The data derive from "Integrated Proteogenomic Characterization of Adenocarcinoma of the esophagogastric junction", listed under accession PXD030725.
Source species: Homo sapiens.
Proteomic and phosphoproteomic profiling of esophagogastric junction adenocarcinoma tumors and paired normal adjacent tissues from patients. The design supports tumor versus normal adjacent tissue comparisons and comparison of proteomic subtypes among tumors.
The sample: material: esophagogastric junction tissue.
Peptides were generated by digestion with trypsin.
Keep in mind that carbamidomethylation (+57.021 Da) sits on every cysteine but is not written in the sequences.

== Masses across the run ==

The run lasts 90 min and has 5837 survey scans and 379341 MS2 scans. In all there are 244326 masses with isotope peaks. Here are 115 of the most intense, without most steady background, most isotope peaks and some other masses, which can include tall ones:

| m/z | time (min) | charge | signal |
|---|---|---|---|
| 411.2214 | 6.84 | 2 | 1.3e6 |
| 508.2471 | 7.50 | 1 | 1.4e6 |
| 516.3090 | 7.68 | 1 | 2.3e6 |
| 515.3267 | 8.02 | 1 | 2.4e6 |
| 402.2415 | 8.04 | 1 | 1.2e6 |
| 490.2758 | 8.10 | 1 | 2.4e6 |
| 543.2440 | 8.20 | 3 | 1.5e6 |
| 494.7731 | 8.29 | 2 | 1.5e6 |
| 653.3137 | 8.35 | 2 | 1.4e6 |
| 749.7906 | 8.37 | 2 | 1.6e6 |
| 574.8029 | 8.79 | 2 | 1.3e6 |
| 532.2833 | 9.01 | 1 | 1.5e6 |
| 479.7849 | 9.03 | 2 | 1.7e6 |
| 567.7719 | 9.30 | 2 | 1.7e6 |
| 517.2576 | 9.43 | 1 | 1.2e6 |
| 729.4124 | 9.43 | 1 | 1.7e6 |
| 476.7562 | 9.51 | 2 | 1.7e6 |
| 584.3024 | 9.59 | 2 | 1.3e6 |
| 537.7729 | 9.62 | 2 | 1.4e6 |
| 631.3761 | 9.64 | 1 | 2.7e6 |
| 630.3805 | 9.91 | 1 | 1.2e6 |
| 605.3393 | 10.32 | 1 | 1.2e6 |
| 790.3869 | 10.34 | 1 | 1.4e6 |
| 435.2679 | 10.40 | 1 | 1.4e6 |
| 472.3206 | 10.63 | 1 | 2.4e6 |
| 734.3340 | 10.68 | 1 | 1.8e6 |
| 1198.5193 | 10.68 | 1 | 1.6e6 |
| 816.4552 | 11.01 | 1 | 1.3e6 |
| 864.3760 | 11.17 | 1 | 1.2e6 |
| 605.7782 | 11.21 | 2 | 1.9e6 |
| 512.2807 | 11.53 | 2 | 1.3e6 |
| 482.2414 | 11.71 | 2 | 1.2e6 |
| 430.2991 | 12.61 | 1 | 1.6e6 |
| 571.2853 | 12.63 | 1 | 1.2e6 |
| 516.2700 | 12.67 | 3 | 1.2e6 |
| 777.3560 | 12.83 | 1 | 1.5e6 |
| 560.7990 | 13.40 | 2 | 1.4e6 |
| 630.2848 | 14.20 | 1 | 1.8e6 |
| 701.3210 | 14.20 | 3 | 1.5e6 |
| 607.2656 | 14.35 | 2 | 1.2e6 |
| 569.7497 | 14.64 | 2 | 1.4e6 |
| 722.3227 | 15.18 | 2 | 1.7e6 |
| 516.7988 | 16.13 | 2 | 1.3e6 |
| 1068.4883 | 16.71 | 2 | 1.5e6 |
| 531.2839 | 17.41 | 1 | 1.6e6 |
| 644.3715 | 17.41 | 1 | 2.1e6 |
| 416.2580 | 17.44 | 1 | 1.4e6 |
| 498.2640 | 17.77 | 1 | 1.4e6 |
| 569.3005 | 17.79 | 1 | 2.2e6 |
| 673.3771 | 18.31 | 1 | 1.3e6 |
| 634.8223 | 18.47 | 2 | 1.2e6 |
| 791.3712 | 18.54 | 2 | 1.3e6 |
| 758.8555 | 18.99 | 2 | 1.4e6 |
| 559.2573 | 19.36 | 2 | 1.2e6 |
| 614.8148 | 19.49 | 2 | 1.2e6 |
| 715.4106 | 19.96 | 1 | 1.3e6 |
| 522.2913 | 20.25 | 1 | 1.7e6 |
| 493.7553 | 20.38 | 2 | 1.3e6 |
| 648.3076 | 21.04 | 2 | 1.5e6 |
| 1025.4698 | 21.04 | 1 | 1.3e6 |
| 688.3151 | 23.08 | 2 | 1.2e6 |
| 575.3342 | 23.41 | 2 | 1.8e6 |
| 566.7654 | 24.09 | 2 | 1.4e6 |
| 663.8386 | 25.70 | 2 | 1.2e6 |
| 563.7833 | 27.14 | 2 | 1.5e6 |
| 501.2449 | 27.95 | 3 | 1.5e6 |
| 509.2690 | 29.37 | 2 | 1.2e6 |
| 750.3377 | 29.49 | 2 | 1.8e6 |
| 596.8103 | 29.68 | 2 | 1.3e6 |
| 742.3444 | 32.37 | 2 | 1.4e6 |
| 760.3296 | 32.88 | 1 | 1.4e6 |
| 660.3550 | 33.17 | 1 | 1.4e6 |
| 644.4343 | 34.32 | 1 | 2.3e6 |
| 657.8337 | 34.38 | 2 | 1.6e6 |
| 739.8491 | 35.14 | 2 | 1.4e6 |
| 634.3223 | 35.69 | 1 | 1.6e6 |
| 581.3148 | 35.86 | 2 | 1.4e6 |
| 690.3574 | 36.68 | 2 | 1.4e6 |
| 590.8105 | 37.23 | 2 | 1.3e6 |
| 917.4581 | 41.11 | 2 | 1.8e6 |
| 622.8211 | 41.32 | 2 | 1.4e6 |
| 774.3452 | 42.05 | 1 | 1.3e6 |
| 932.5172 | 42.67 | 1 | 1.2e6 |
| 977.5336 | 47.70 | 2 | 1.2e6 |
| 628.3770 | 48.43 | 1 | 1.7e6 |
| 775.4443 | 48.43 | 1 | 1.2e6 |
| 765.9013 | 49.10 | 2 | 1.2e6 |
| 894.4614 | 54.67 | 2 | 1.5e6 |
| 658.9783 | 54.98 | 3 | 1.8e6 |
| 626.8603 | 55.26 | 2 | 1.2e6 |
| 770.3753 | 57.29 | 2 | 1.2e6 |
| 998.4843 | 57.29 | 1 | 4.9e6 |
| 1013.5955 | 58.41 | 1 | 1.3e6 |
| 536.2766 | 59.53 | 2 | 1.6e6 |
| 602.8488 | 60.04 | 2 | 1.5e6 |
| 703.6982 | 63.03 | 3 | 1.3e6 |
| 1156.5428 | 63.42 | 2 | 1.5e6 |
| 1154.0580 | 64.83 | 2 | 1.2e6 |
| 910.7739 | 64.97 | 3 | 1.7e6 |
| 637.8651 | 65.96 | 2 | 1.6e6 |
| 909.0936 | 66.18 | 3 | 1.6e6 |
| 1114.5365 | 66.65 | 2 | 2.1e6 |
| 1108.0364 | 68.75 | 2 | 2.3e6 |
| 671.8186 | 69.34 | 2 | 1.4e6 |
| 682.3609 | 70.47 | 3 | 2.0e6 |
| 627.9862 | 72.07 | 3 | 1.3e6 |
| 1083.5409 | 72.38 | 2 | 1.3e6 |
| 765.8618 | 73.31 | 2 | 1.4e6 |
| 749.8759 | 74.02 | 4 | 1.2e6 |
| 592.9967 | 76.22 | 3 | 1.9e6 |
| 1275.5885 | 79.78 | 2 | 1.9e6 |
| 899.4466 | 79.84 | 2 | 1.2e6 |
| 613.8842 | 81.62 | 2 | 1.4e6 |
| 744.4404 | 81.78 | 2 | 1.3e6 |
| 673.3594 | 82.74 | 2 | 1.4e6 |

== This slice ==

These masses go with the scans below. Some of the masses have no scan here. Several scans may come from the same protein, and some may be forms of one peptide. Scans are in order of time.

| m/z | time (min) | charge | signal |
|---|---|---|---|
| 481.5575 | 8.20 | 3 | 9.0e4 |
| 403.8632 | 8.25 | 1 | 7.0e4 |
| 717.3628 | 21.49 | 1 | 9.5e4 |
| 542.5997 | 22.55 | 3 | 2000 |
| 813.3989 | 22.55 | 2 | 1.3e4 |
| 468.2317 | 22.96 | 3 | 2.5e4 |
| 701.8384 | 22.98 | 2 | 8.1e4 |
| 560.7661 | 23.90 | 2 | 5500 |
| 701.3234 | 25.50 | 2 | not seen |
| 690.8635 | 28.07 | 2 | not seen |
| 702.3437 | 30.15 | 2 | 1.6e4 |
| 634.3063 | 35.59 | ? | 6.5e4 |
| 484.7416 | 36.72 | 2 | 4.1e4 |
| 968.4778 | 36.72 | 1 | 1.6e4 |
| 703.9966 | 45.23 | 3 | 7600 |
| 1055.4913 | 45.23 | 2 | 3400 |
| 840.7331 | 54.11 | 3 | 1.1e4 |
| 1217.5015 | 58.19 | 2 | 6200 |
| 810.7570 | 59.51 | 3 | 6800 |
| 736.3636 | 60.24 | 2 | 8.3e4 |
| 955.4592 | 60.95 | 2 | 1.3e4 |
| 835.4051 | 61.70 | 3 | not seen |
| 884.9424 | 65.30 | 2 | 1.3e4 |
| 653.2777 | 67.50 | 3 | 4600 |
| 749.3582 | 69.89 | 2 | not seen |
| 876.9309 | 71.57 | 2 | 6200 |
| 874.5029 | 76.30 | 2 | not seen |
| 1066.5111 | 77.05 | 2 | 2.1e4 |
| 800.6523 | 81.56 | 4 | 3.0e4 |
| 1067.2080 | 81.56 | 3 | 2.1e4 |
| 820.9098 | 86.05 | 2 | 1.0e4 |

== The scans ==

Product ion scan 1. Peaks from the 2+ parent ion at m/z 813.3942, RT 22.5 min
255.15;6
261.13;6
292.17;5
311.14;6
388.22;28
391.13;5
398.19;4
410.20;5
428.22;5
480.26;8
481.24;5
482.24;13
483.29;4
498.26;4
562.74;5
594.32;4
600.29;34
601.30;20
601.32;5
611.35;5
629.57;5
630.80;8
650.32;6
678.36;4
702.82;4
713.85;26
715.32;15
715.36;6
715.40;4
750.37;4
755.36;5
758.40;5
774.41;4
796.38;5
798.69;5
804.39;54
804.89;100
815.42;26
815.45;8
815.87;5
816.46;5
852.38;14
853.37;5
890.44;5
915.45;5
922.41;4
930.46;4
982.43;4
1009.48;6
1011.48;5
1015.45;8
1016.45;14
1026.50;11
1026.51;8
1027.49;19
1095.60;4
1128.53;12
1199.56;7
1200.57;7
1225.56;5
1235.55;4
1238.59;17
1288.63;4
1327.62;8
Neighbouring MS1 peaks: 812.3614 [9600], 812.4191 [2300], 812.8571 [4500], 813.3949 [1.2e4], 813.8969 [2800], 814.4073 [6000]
Sequence: QAVQALYHDPDPSGK
Estimated probability: 0.99
Next best: none in contention
From: Transportin-3 (TNPO3, Q9Y5L0)
Identified fragments:
mz,ion
388.22,y4
600.29,y6
715.32,y7
852.38,y8
1015.45,y9
1128.53,y10
1199.56,y11
1327.62,y12
713.85,y13^2
498.26,b5
611.35,b6
774.41,b7
1026.50,b9
1238.59,b11
410.20,b4-NH3
480.26,b5-H2O
481.24,b5-NH3
594.32,b6-NH3
1009.48,b9-NH3
702.82,b13-H2O^2
804.39,precursor-H2O^2
804.89,precursor-NH3^2

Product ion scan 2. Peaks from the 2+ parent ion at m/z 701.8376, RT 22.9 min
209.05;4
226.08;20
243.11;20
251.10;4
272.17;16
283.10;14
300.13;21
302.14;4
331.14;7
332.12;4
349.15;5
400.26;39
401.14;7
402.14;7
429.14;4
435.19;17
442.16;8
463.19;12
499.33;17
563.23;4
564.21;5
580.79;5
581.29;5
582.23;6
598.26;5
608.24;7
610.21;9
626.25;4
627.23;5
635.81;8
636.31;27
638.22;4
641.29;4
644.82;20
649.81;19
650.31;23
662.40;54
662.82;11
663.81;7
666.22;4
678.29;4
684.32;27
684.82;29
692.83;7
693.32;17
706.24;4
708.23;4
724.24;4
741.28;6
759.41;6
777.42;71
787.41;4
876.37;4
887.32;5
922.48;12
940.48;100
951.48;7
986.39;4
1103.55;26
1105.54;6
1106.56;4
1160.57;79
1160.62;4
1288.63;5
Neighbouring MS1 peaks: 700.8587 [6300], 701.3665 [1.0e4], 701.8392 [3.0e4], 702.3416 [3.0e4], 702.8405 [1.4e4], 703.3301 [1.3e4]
Sequence: NQGYYDYVKPR
Estimated probability: 0.99
Next best: none in contention
From: 2-oxoglutarate dehydrogenase complex component E1 (OGDH, Q02218)
Identified fragments:
mz,ion
272.17,y2
400.26,y3
499.33,y4
662.40,y5
777.42,y6
940.48,y7
1103.55,y8
1160.57,y9
580.79,y9^2
1288.63,y10
644.82,y10^2
243.11,b2
300.13,b3
463.19,b4
626.25,b5
741.28,b6
759.41,y6-H2O
922.48,y7-H2O
635.81,y10-H2O^2
636.31,y10-NH3^2
226.08,b2-NH3
283.10,b3-NH3
608.24,b5-H2O
887.32,b7-NH3
986.39,b8-NH3
435.19,a4
692.83,precursor-H2O^2
693.32,precursor-NH3^2
349.15,int(QGY)
442.16,int(YYD)
581.29,y9^2+i

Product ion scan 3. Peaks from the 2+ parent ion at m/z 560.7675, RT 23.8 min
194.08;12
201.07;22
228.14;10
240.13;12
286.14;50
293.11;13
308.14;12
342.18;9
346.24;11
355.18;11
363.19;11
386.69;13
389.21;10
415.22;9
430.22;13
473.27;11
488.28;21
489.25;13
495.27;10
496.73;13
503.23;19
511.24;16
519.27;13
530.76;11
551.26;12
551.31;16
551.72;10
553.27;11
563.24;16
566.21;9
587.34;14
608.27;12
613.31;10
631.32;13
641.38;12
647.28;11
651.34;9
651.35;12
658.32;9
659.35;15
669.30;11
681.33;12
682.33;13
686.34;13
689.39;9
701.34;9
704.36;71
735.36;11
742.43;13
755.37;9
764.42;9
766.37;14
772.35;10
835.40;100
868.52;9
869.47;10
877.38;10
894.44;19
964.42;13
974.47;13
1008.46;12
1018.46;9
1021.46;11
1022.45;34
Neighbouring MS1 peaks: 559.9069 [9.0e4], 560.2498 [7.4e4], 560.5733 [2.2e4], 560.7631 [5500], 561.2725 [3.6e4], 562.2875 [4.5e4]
Sequence: VGEMSEVVDR
Estimated probability: 0.98
Next best: none in contention
From: Transportin-3 (TNPO3, Q9Y5L0)
Identified fragments:
mz,ion
389.21,y3
488.28,y4
704.36,y6
835.40,y7
1021.46,y9
511.24,y9^2
286.14,b3
686.34,y6-H2O
415.22,int(SEVV)

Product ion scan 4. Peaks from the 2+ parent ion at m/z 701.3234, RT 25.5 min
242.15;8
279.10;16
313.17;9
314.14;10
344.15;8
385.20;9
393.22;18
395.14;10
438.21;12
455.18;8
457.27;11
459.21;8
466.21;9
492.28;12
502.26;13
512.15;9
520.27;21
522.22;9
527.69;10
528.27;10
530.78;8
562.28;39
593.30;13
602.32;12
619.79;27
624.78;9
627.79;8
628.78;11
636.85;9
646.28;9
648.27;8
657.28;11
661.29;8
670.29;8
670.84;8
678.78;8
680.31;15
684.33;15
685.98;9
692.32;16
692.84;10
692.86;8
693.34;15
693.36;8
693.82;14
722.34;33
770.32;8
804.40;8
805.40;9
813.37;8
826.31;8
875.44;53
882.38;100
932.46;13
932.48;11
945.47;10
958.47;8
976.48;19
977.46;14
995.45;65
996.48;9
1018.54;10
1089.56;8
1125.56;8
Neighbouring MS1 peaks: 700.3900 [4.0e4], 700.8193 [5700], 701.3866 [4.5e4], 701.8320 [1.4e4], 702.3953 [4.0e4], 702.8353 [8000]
Sequence: YDKICEEAFAR
Estimated probability: 0.99
Next best: none in contention
From: 2-oxoglutarate dehydrogenase complex component E1 (OGDH, Q02218)
Identified fragments:
mz,ion
393.22,y3
593.30,y5
722.34,y6
882.38,y7
995.45,y8
562.28,y9^2
619.79,y10^2
279.10,b2
520.27,b4
680.31,b5
977.46,y8-H2O
502.26,b4-H2O
492.28,a4
692.32,precursor-H2O^2

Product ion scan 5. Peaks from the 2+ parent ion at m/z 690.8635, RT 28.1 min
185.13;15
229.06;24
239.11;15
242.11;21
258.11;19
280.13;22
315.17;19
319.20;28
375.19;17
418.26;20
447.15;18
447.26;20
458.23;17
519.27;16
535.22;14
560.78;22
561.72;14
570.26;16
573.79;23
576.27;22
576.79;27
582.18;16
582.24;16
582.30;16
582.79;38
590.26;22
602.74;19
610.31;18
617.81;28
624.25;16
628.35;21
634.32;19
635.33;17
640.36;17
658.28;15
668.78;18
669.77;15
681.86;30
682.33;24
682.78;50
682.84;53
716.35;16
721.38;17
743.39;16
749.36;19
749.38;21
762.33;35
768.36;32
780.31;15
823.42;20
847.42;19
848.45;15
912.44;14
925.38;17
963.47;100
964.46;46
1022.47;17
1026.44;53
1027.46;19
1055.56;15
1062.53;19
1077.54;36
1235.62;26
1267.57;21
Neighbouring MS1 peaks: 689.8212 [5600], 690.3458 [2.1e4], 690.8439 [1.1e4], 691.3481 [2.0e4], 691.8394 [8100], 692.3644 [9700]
Sequence: FRPGQYVDVTAK
Estimated probability: 0.98
Next best: none in contention
From: Large ribosomal subunit protein uL3m (MRPL3, P09001)
Identified fragments:
mz,ion
319.20,y3
1077.54,y10
749.38,b6
375.19,b6^2
848.45,b7
963.47,b8
1062.53,b9
582.30,b10^2
617.81,b11^2
573.79,b10-NH3^2
721.38,a6
681.86,precursor-H2O^2

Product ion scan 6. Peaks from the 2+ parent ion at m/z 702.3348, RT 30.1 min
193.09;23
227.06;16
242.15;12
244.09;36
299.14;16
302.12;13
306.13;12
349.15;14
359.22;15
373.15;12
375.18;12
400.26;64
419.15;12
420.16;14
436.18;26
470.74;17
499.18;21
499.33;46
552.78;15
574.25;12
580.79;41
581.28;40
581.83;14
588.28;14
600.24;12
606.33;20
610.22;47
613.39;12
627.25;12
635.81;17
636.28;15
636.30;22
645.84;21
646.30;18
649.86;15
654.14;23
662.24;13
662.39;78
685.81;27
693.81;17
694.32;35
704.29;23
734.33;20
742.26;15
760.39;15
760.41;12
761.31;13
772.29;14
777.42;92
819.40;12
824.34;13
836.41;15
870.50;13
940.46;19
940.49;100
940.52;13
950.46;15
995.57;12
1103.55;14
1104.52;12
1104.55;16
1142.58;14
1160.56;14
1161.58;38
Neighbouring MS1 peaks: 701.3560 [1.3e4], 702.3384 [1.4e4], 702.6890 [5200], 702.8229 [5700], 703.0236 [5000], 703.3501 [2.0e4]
Compared with scan 2, this peptide measures about 0.99 Da heavier. The peaks in common include scan 2's y3, y4, y5, y6, y7, y8, y9 and y9^2. Moved by the same mass: that scan's b5 to 627.25.
Sequence: N[Deamidated]QGYYDYVKPR
Estimated probability: 0.80
Next best: NQ[Deamidated]GYYDYVKPR (0.15)
From: 2-oxoglutarate dehydrogenase complex component E1 (OGDH, Q02218)
Identified fragments for the leading candidate:
mz,ion
400.26,y3
499.33,y4
662.39,y5
777.42,y6
940.49,y7
1103.55,y8
1160.56,y9
580.79,y9^2
244.09,b2
627.25,b5
742.26,b6
760.39,y6-NH3
1142.58,y9-H2O
635.81,y10-H2O^2
636.30,y10-NH3^2
227.06,b2-NH3
610.22,b5-NH3
693.81,precursor-NH3^2
349.15,int(QGY)
499.18,int(GYYD)
1104.55,y8+i

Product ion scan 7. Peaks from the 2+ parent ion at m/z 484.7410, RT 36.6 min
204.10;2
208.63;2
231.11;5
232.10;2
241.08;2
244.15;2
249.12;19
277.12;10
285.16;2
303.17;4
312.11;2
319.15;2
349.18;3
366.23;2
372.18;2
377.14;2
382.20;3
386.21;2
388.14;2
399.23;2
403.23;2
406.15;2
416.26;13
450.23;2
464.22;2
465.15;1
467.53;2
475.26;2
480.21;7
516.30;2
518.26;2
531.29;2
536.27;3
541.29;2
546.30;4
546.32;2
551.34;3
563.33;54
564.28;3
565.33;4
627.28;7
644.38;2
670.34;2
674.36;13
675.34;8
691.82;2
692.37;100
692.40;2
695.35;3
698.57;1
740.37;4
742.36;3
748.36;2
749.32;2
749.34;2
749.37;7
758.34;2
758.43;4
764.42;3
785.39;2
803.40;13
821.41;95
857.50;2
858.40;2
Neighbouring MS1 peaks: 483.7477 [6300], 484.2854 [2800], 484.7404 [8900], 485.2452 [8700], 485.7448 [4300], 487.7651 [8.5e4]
Sequence: FEEFLQR
Estimated probability: 0.99
Next best: none in contention
From: 2-oxoglutarate dehydrogenase complex component E1 (OGDH, Q02218)
Identified fragments:
mz,ion
303.17,y2
416.26,y3
563.33,y4
692.37,y5
821.41,y6
277.12,b2
406.15,b3
285.16,y2-H2O
399.23,y3-NH3
546.30,y4-NH3
674.36,y5-H2O
675.34,y5-NH3
803.40,y6-H2O
388.14,b3-H2O
249.12,a2
518.26,int(EFLQ)

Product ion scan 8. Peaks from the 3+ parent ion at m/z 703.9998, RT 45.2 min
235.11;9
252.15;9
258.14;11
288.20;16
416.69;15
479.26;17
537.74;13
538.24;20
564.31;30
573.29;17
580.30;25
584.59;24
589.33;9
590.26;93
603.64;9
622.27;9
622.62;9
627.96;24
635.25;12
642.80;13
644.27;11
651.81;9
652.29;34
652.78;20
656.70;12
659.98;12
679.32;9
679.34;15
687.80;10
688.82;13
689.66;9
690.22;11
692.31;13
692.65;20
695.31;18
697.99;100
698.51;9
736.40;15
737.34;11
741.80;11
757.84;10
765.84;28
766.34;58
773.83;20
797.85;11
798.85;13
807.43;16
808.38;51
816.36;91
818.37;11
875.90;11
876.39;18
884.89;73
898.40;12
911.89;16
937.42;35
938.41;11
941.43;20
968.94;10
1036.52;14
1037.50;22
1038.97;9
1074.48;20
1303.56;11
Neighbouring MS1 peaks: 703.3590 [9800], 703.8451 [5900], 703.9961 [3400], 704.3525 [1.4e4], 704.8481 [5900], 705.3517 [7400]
Sequence: DLIHTGVANDHEEDFELR
Estimated probability: 0.99
Next best: none in contention
From: Transportin-3 (TNPO3, Q9Y5L0)
Identified fragments:
mz,ion
288.20,y2
564.31,y4
679.34,y5
808.38,y6
937.42,y7
1074.48,y8
537.74,y8^2
1303.56,y10
652.29,y10^2
687.80,y11^2
737.34,y12^2
765.84,y13^2
816.36,y14^2
884.89,y15^2
590.26,y15^3
941.43,y16^2
627.96,y16^3
479.26,b4
580.30,b5
736.40,b7
807.43,b8
1036.52,b10
651.81,b12^2
773.83,b14^2
911.89,b16^2
875.90,y15-H2O^2
876.39,y15-NH3^2
642.80,b12-H2O^2
697.99,precursor-H2O^3
258.14,int(TGV)

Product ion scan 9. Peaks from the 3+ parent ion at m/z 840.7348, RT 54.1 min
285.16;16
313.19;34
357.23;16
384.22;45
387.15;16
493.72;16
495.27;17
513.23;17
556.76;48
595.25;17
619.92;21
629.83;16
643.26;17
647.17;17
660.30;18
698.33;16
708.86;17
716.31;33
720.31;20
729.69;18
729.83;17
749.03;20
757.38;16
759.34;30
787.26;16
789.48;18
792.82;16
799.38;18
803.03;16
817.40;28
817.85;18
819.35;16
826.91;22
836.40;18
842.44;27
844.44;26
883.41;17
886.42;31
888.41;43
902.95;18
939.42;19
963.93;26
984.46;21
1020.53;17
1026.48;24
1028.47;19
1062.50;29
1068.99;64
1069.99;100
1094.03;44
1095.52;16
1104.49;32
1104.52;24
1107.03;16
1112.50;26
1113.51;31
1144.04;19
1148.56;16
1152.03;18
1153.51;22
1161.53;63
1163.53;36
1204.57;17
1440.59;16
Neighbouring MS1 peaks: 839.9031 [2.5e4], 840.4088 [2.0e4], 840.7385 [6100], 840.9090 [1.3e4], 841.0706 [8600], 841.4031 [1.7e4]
Sequence: VVNAPIFHVNSDDPEAVM[Oxidation]YVCK
Estimated probability: 0.90
Next best: none in contention
From: 2-oxoglutarate dehydrogenase complex component E1 (OGDH, Q02218)
Identified fragments:
mz,ion
716.31,y5
886.42,y7
1112.50,y9
556.76,y9^2
963.93,y16^2
1068.99,y18^2
1104.52,y19^2
1161.53,y20^2
313.19,b3
384.22,b4
902.95,b17^2
1163.53,y10-CH4SO
1095.52,y19-H2O^2
285.16,int(VNA)
495.27,int(PIFH)
1113.51,y9+i

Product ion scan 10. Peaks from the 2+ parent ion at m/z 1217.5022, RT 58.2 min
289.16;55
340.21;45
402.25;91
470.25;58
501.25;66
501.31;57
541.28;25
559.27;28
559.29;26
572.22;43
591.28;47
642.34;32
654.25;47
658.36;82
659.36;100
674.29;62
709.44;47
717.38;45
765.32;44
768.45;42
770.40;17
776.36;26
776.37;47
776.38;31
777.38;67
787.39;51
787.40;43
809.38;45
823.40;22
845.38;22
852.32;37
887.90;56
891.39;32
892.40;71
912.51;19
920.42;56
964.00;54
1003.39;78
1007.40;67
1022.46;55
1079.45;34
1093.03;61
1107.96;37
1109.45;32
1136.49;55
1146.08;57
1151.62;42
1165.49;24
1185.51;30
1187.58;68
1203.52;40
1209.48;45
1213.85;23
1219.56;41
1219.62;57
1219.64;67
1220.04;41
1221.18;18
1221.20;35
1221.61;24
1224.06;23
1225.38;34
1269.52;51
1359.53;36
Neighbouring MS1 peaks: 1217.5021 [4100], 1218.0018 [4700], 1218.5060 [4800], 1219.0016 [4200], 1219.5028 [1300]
Sequence: YGPIQVECMSCSMDCDVINR
Estimated probability: 0.99
Next best: none in contention
From: Receptor-type tyrosine-protein phosphatase kappa (PTPRK, Q15262)
Identified fragments:
mz,ion
289.16,y2
402.25,y3
501.31,y4
776.37,y6
891.39,y7
1022.46,y8
1109.45,y9
1269.52,y10
559.29,b5
658.36,b6
787.40,b7
1165.49,b10
541.28,b5-H2O

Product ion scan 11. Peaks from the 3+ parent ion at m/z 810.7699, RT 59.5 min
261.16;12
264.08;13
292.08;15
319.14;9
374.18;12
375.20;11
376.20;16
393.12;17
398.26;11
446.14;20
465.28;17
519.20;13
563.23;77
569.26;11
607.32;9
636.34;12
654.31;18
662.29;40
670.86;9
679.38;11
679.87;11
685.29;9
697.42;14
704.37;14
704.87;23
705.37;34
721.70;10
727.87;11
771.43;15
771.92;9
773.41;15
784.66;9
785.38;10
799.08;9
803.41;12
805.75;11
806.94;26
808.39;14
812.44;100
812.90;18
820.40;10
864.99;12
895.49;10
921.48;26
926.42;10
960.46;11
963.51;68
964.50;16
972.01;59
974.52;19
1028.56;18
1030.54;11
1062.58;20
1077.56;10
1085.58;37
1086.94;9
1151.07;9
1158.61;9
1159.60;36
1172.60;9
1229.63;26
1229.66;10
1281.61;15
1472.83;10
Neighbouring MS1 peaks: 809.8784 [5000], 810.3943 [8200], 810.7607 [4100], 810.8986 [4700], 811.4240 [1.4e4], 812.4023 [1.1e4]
Sequence: IFNITDNAAIKPGTPLYAAHFR
Estimated probability: 0.90
Next best: none in contention
From: Large ribosomal subunit protein uL3m (MRPL3, P09001)
Identified fragments:
mz,ion
974.52,y8
1229.63,y11
679.38,y12^2
771.43,y14^2
806.94,y15^2
921.48,y17^2
972.01,y18^2
1028.56,y19^2
1085.58,y20^2
261.16,b2
375.20,b3
704.37,b6
374.18,y6-NH3^2
670.86,y12-NH3^2
963.51,y18-NH3^2
679.87,y12^2+i

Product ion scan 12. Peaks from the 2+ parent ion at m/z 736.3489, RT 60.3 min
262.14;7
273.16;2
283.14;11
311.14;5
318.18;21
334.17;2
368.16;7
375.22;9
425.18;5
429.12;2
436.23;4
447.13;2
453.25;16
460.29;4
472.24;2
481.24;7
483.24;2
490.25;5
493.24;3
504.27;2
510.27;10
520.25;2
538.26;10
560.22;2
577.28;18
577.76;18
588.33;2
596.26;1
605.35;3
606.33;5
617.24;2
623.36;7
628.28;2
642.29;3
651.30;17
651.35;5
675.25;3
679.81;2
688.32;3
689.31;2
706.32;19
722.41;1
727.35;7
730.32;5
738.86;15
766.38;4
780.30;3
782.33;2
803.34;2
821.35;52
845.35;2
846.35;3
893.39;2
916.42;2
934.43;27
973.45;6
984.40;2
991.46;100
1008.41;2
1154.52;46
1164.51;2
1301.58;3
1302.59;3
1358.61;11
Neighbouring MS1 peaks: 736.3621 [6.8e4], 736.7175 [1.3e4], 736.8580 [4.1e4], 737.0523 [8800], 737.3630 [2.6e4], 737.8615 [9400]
Sequence: LGFYGLDESDLDK
Estimated probability: 0.99
Next best: none in contention
From: 2-oxoglutarate dehydrogenase complex component E1 (OGDH, Q02218)
Identified fragments:
mz,ion
262.14,y2
375.22,y3
490.25,y4
577.28,y5
706.32,y6
821.35,y7
934.43,y8
991.46,y9
1154.52,y10
577.76,y10^2
1301.58,y11
651.30,y11^2
1358.61,y12
679.81,y12^2
318.18,b3
481.24,b4
538.26,b5
651.35,b6
766.38,b7
472.24,y4-H2O
688.32,y6-H2O
803.34,y7-H2O
916.42,y8-H2O
973.45,y9-H2O
642.29,y11-H2O^2
520.25,b5-H2O
453.25,a4
510.27,a5
623.36,a6
727.35,precursor-H2O^2
283.14,int(FY-CO)
311.14,int(FY)
368.16,int(GFY)
425.18,int(GFYG)
447.13,int(DESD)
1302.59,y11+i

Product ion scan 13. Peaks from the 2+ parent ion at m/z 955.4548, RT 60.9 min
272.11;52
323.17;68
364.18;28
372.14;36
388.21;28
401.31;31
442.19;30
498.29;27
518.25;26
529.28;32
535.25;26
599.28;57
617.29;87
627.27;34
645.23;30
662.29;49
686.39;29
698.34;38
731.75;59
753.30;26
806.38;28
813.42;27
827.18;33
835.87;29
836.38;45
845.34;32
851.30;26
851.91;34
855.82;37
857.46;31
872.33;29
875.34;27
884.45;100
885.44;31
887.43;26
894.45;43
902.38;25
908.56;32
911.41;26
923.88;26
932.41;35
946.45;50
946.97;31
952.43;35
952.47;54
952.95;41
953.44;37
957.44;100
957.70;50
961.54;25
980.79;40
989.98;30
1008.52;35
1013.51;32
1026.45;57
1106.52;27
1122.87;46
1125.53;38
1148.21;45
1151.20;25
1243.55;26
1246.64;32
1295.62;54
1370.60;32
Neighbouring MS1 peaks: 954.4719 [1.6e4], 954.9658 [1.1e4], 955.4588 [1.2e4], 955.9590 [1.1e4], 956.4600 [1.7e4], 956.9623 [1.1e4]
Sequence: [Gln->pyro-Glu]-QKFETPGIMQFTNEEK
Estimated probability: 0.60
Next best: none in contention
From: 2-oxoglutarate dehydrogenase complex component E1 (OGDH, Q02218), if the peptide is right
Identified fragments:
mz,ion
1026.45,y8
617.29,b5
884.45,b8
599.28,b5-H2O
1125.53,b10-H2O
946.45,precursor-H2O^2

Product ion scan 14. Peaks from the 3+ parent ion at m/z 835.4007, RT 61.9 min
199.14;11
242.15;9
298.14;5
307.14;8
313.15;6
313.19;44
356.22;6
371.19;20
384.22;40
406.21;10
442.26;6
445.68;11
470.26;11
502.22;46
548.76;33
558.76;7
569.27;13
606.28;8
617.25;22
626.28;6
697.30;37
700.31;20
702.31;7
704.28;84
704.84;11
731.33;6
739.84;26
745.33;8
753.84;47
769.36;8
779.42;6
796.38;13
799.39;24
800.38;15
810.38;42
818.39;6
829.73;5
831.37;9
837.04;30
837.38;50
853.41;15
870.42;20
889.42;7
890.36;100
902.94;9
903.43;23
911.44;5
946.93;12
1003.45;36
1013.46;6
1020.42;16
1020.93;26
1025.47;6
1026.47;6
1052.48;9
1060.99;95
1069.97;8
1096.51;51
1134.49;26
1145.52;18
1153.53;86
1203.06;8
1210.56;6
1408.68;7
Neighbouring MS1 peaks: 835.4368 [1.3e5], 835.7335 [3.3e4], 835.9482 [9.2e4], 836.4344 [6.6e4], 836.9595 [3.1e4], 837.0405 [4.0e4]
Relative to scan 9, the neutral mass is about 16.00 Da lighter. Shared peaks include that scan's b3, b4 and b17^2. Shifted by that mass, divided by the ion's charge: that scan's y5 to 700.31, y7 to 870.42, y9 to 1096.51, y9^2 to 548.76, y18^2 to 1060.99.
Sequence: VVNAPIFHVNSDDPEAVMYVCK
Estimated probability: 0.99
Next best: none in contention
From: 2-oxoglutarate dehydrogenase complex component E1 (OGDH, Q02218)
Identified fragments:
mz,ion
307.14,y2
406.21,y3
569.27,y4
700.31,y5
799.39,y6
870.42,y7
1096.51,y9
548.76,y9^2
606.28,y10^2
1060.99,y18^2
1153.53,y20^2
769.36,y20^3
1203.06,y21^2
199.14,b2
313.19,b3
384.22,b4
1408.68,b13
704.84,b13^2
853.41,b16^2
902.94,b17^2
1003.45,y17-H2O^2
1052.48,y18-NH3^2
829.73,precursor-NH3^3
298.14,int(PEA)

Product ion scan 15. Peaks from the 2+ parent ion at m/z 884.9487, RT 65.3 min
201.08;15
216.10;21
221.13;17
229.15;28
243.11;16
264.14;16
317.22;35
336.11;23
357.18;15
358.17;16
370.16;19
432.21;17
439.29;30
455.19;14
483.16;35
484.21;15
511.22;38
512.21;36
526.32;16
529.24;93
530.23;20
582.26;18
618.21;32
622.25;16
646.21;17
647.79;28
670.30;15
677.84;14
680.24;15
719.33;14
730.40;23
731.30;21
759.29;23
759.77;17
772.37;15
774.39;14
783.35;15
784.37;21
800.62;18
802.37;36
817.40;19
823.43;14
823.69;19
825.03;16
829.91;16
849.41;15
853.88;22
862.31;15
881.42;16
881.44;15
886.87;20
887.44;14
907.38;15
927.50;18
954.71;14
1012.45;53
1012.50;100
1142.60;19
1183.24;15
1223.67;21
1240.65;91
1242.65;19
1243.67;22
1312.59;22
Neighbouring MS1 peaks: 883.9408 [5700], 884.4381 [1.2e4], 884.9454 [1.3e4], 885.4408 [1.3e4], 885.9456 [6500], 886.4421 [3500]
Sequence: NTNAGAPPGTAYQSPLPL
Estimated probability: 0.55
Next best: none in contention
From: 2-oxoglutarate dehydrogenase complex component E1 (OGDH, Q02218), if the peptide is right
Identified fragments:
mz,ion
439.29,y4
526.32,y5
1240.65,y12
216.10,b2
529.24,b6
881.42,b10
511.22,b6-H2O
512.21,b6-NH3
1312.59,b14-H2O
243.11,int(NAG)

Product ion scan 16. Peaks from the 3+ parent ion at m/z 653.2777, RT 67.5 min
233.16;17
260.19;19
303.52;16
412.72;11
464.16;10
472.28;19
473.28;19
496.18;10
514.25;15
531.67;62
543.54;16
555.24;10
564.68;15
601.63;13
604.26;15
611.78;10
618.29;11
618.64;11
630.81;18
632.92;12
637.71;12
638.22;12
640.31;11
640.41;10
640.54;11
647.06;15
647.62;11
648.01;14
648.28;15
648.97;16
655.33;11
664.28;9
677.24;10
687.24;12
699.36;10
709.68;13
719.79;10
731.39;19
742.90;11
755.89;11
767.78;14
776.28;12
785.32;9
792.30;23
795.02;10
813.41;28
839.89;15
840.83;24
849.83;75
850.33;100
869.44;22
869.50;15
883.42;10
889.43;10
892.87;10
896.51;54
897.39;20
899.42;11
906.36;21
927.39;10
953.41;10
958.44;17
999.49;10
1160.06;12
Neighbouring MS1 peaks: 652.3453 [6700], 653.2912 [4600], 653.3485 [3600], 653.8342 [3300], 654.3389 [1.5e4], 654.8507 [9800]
Sequence: FLQMCNDDPDVLPDLK and a calcium ion in place of two protons (+37.947 Da), position not fixed by the fragments
Estimated probability: 0.40
Next best: none in contention
From: 2-oxoglutarate dehydrogenase complex component E1 (OGDH, Q02218), if the peptide is right
Identified fragments:
mz,ion
260.19,y2
472.28,y4
896.51,y8
719.79,y12^2
785.32,y13^2
604.26,y15^3
840.83,y14-NH3^2
897.39,y15-NH3^2
233.16,a2

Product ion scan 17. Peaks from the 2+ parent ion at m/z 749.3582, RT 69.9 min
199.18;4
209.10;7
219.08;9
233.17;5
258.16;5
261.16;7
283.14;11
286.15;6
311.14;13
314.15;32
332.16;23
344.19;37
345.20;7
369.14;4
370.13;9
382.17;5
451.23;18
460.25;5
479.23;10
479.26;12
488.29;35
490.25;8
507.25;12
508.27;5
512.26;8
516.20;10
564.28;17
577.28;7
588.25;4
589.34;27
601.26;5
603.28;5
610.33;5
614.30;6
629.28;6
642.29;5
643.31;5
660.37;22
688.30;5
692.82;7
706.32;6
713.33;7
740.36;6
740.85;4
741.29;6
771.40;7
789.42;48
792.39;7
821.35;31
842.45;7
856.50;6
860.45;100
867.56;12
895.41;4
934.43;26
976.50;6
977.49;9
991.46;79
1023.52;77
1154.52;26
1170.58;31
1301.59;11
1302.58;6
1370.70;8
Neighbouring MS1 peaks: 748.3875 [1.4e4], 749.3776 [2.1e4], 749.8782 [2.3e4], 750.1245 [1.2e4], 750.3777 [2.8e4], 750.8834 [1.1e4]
Against scan 12, this peptide measures about 26.02 Da heavier. The peaks in common include scan 12's y4, y5, y6, y7, y8, y9, y10 and y11. Moved by the same mass: scan 12's b3 to 344.19, b4 to 507.25, b5 to 564.28, b7 to 792.39.
Sequence: [Delta:H(2)C(2)]-LGFYGLDESDLDK
Estimated probability: 0.90
Next best: none in contention
From: 2-oxoglutarate dehydrogenase complex component E1 (OGDH, Q02218)
Identified fragments:
mz,ion
490.25,y4
577.28,y5
706.32,y6
821.35,y7
934.43,y8
991.46,y9
1154.52,y10
1301.59,y11
344.19,b3
507.25,b4
564.28,b5
792.39,b7
688.30,y6-H2O
642.29,y11-H2O^2
479.26,a4
740.36,precursor-H2O^2
740.85,precursor-NH3^2

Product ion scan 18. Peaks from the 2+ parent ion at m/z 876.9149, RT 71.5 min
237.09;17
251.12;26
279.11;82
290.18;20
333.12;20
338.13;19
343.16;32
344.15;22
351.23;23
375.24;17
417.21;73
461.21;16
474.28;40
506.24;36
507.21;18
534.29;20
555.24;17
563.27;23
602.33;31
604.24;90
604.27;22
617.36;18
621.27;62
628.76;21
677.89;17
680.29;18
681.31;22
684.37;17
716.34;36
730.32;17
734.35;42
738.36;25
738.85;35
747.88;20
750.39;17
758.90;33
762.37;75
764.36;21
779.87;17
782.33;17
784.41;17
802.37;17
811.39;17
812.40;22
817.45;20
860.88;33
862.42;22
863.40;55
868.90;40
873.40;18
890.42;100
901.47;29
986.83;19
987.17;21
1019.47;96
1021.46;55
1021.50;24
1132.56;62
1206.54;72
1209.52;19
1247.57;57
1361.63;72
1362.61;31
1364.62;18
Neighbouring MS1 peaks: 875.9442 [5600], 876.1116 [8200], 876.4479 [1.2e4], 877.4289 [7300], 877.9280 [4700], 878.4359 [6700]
Sequence: MFINDLEQCQWIR
Estimated probability: 0.99
Next best: none in contention
From: 2-oxoglutarate dehydrogenase complex component E1 (OGDH, Q02218)
Identified fragments:
mz,ion
474.28,y3
602.33,y4
762.37,y5
890.42,y6
1019.47,y7
1132.56,y8
1247.57,y9
1361.63,y10
681.31,y10^2
811.39,y12^2
279.11,b2
506.24,b4
621.27,b5
734.35,b6
863.40,b7
873.40,y6-NH3
802.37,y12-H2O^2
604.24,b5-NH3
716.34,b6-H2O
251.12,a2
343.16,int(IND)

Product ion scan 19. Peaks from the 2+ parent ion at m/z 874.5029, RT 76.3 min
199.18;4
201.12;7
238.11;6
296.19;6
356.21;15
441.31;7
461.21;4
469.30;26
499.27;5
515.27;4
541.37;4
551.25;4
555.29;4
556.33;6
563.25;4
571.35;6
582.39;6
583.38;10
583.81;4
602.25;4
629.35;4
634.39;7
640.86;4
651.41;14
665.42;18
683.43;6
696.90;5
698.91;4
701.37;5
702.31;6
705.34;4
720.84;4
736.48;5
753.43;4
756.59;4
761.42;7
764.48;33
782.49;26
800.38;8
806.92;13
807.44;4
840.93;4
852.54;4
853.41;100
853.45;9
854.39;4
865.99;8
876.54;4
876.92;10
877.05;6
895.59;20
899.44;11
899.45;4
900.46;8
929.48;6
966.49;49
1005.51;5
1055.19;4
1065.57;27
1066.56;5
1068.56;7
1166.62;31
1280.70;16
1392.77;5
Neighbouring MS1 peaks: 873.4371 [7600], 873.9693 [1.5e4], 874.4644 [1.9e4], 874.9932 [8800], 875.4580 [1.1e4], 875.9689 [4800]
Sequence: LLEILTVLPEEVHSR
Estimated probability: 0.99
Next best: none in contention
From: Transportin-3 (TNPO3, Q9Y5L0)
Identified fragments:
mz,ion
853.41,y7
966.49,y8
1065.57,y9
1166.62,y10
583.81,y10^2
1392.77,y12
696.90,y12^2
761.42,y13^2
356.21,b3
469.30,b4
582.39,b5
683.43,b6
782.49,b7
895.59,b8
665.42,b6-H2O
764.48,b7-H2O
199.18,a2
441.31,a4
865.99,precursor-NH3^2
201.12,int(TV)

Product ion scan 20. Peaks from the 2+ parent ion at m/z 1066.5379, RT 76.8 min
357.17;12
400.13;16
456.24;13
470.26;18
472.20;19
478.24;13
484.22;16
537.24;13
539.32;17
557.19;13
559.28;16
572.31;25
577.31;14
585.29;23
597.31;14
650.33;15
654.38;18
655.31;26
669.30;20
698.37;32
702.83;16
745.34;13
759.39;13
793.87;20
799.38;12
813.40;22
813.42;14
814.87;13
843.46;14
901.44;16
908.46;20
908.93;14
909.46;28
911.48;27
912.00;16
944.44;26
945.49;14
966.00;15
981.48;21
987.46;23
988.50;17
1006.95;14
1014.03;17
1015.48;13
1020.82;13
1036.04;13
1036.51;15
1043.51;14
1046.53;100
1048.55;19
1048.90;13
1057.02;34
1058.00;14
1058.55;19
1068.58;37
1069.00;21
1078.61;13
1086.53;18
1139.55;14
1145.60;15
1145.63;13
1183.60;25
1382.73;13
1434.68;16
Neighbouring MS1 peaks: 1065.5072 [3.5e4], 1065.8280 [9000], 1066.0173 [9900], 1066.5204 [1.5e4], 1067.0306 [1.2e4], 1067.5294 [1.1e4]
Sequence: GILDADLDSSVPADIISSTDK
Estimated probability: 0.99
Next best: none in contention
From: 2-oxoglutarate dehydrogenase complex component E1 (OGDH, Q02218)
Identified fragments:
mz,ion
537.24,y5
650.33,y6
1046.53,y10
1145.60,y11
1434.68,y14
981.48,y19^2
470.26,b5
585.29,b6
698.37,b7
813.40,b8
987.46,b10
1086.53,b11
1183.60,b12
1058.00,precursor-NH3^2

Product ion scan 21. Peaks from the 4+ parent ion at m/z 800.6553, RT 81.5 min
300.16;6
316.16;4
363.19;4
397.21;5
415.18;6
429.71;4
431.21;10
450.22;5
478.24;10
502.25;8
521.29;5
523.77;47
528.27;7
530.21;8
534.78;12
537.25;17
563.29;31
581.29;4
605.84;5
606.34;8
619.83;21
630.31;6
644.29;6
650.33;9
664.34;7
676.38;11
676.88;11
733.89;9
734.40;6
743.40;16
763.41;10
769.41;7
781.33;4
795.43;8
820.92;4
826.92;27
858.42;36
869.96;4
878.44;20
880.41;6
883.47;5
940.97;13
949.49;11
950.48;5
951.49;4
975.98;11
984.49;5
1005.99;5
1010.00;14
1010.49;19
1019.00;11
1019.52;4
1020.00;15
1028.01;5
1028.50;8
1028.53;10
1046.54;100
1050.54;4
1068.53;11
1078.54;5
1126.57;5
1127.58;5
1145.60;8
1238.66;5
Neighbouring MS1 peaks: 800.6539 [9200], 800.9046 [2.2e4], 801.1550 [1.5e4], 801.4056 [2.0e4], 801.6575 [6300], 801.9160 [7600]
Compared with scan 20, this peptide measures about 1067.53 Da heavier. Shared peaks include that scan's y5, y6, y10 and y11.
Sequence: GHHVAQLDPLGILDADLDSSVPADIISSTDK
Estimated probability: 0.99
Next best: none in contention
From: 2-oxoglutarate dehydrogenase complex component E1 (OGDH, Q02218)
Identified fragments:
mz,ion
363.19,y3
450.22,y4
537.25,y5
650.33,y6
763.41,y7
878.44,y8
949.49,y9
1046.54,y10
523.77,y10^2
1145.60,y11
431.21,b4
502.25,b5
630.31,b6
743.40,b7
858.42,b8
429.71,b8^2
478.24,b9^2
534.78,b10^2
563.29,b11^2
1238.66,b12
619.83,b12^2
676.38,b13^2
733.89,b14^2
769.41,b15^2
826.92,b16^2
883.47,b17^2
940.97,b18^2
984.49,b19^2
1028.01,b20^2
1028.53,y10-H2O
1127.58,y11-H2O
1050.54,b10-H2O
975.98,b19-NH3^2
1019.00,b20-H2O^2
1068.53,b21-H2O^2
300.16,int(LDA)
397.21,int(PADI)
415.18,int(LDAD)
676.88,b13^2+i
1028.50,b20^2+i

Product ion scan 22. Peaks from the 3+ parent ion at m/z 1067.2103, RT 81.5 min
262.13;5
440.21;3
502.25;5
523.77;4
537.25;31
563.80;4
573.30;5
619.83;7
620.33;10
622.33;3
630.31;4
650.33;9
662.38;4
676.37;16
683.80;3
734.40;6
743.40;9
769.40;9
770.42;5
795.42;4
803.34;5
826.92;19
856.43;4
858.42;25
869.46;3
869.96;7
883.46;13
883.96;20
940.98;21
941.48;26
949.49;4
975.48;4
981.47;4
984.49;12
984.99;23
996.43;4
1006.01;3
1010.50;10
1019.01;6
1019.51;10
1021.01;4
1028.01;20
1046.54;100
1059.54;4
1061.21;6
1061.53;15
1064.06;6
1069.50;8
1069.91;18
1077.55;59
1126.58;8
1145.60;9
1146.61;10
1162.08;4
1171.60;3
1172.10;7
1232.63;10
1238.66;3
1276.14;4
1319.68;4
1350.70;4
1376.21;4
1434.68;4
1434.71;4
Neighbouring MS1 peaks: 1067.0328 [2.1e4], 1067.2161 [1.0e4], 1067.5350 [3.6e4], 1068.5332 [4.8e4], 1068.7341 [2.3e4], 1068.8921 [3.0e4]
The same neutral mass as scan 21, in a different charge state and at about the same time. Recurring here: scan 21's b19^2, b20^2, y5, y6, y9, y10, y10^2 and y11.
Sequence: GHHVAQLDPLGILDADLDSSVPADIISSTDK
Estimated probability: 0.99
Next best: none in contention
From: 2-oxoglutarate dehydrogenase complex component E1 (OGDH, Q02218)
Identified fragments:
mz,ion
262.13,y2
537.25,y5
650.33,y6
949.49,y9
1046.54,y10
523.77,y10^2
1145.60,y11
573.30,y11^2
1232.63,y12
1319.68,y13
1434.68,y14
981.47,y19^2
1171.60,y23^2
1434.71,y28^2
502.25,b5
630.31,b6
743.40,b7
858.42,b8
1238.66,b12
619.83,b12^2
676.37,b13^2
769.40,b15^2
826.92,b16^2
883.46,b17^2
940.98,b18^2
984.49,b19^2
1028.01,b20^2
1077.55,b21^2
1376.21,y27-H2O^2
975.48,b19-H2O^2
1019.01,b20-H2O^2
1019.51,b20-NH3^2
1061.21,precursor-H2O^3
1061.53,precursor-NH3^3
620.33,b12^2+i
883.96,b17^2+i
941.48,b18^2+i
984.99,b19^2+i
1146.61,y11+i
1172.10,y23^2+i

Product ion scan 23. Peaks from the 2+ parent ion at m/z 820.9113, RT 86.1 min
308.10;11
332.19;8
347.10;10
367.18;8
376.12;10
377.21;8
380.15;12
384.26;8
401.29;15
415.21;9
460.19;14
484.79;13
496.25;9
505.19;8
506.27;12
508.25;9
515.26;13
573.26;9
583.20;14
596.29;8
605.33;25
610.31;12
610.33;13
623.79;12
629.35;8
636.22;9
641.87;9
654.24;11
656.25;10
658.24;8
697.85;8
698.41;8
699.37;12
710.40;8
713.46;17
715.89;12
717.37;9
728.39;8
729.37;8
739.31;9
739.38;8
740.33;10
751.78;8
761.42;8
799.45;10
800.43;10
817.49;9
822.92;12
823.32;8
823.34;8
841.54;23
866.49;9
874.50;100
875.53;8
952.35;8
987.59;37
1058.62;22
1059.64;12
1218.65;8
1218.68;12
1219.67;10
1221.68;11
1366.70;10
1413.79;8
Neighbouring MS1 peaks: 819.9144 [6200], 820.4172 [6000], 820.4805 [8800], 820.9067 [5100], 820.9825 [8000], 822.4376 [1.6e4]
Sequence: SGMFCAIGIVVEMVK
Estimated probability: 0.99
Next best: none in contention
From: Receptor-type tyrosine-protein phosphatase kappa (PTPRK, Q15262)
Identified fragments:
mz,ion
605.33,y5
817.49,y7
874.50,y8
987.59,y9
1058.62,y10
1218.65,y11
583.20,b5
654.24,b6
636.22,b6-H2O

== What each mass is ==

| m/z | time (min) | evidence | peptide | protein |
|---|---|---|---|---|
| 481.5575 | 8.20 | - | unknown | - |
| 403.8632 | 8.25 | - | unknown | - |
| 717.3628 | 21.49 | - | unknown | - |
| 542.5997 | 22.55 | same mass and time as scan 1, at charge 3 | QAVQALYHDPDPSGK | TNPO3 |
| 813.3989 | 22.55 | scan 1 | QAVQALYHDPDPSGK | TNPO3 |
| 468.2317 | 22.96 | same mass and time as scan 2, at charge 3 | NQGYYDYVKPR | OGDH |
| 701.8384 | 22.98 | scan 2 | NQGYYDYVKPR | OGDH |
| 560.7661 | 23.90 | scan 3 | VGEMSEVVDR | TNPO3 |
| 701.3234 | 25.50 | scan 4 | YDKICEEAFAR | OGDH |
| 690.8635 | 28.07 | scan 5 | FRPGQYVDVTAK | MRPL3 |
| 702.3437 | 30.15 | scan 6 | N[Deamidated]QGYYDYVKPR (site uncertain) | OGDH |
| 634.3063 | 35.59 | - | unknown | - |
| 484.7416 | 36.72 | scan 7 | FEEFLQR | OGDH |
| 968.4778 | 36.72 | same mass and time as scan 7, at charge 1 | FEEFLQR | OGDH |
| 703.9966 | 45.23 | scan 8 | DLIHTGVANDHEEDFELR | TNPO3 |
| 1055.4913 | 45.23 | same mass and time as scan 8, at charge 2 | DLIHTGVANDHEEDFELR | TNPO3 |
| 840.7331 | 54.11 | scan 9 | VVNAPIFHVNSDDPEAVM[Oxidation]YVCK | OGDH |
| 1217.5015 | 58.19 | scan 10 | YGPIQVECMSCSMDCDVINR | PTPRK |
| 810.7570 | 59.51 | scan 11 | IFNITDNAAIKPGTPLYAAHFR | MRPL3 |
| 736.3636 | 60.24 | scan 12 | LGFYGLDESDLDK | OGDH |
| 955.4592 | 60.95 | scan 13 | [Gln->pyro-Glu]-QKFETPGIMQFTNEEK (uncertain) | OGDH, if the peptide is right |
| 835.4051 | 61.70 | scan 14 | VVNAPIFHVNSDDPEAVMYVCK | OGDH |
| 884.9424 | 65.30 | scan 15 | NTNAGAPPGTAYQSPLPL (uncertain) | OGDH, if the peptide is right |
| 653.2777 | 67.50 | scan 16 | FLQMCNDDPDVLPDLK with a calcium ion in place of two protons (+37.947 Da) (unlocalised) (only a guess) | OGDH, if the peptide is right |
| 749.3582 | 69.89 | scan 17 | [Delta:H(2)C(2)]-LGFYGLDESDLDK | OGDH |
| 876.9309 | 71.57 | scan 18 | MFINDLEQCQWIR | OGDH |
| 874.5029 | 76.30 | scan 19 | LLEILTVLPEEVHSR | TNPO3 |
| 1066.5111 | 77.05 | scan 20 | GILDADLDSSVPADIISSTDK | OGDH |
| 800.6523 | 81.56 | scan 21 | GHHVAQLDPLGILDADLDSSVPADIISSTDK | OGDH |
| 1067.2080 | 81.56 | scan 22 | GHHVAQLDPLGILDADLDSSVPADIISSTDK | OGDH |
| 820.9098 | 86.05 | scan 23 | SGMFCAIGIVVEMVK | PTPRK |

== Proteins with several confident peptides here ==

- Scans 1, 3, 8 and 19: 4 peptides of Transportin-3 (TNPO3, Q9Y5L0). These scans cover residues 13-27, 143-157, 485-494 and 801-818 of its 923 residues.
- Scans 2, 4, 6, 7, 9, 12, 14, 17, 18, 20, 21 and 22: 8 peptides of 2-oxoglutarate dehydrogenase complex component E1 (OGDH, Q02218). These scans cover residues 141-184, 223-235, 264-270, 467-488, 562-572 and 962-972 of its 1023 residues. Scans 13, 15 and 16 may belong here too.
- Scans 5 and 11: 2 peptides of Large ribosomal subunit protein uL3m (MRPL3, P09001). These scans cover residues 178-209 of its 348 residues.
- Scans 10 and 23: 2 peptides of Receptor-type tyrosine-protein phosphatase kappa (PTPRK, Q15262). These scans cover residues 1294-1313 and 1383-1397 of its 1439 residues.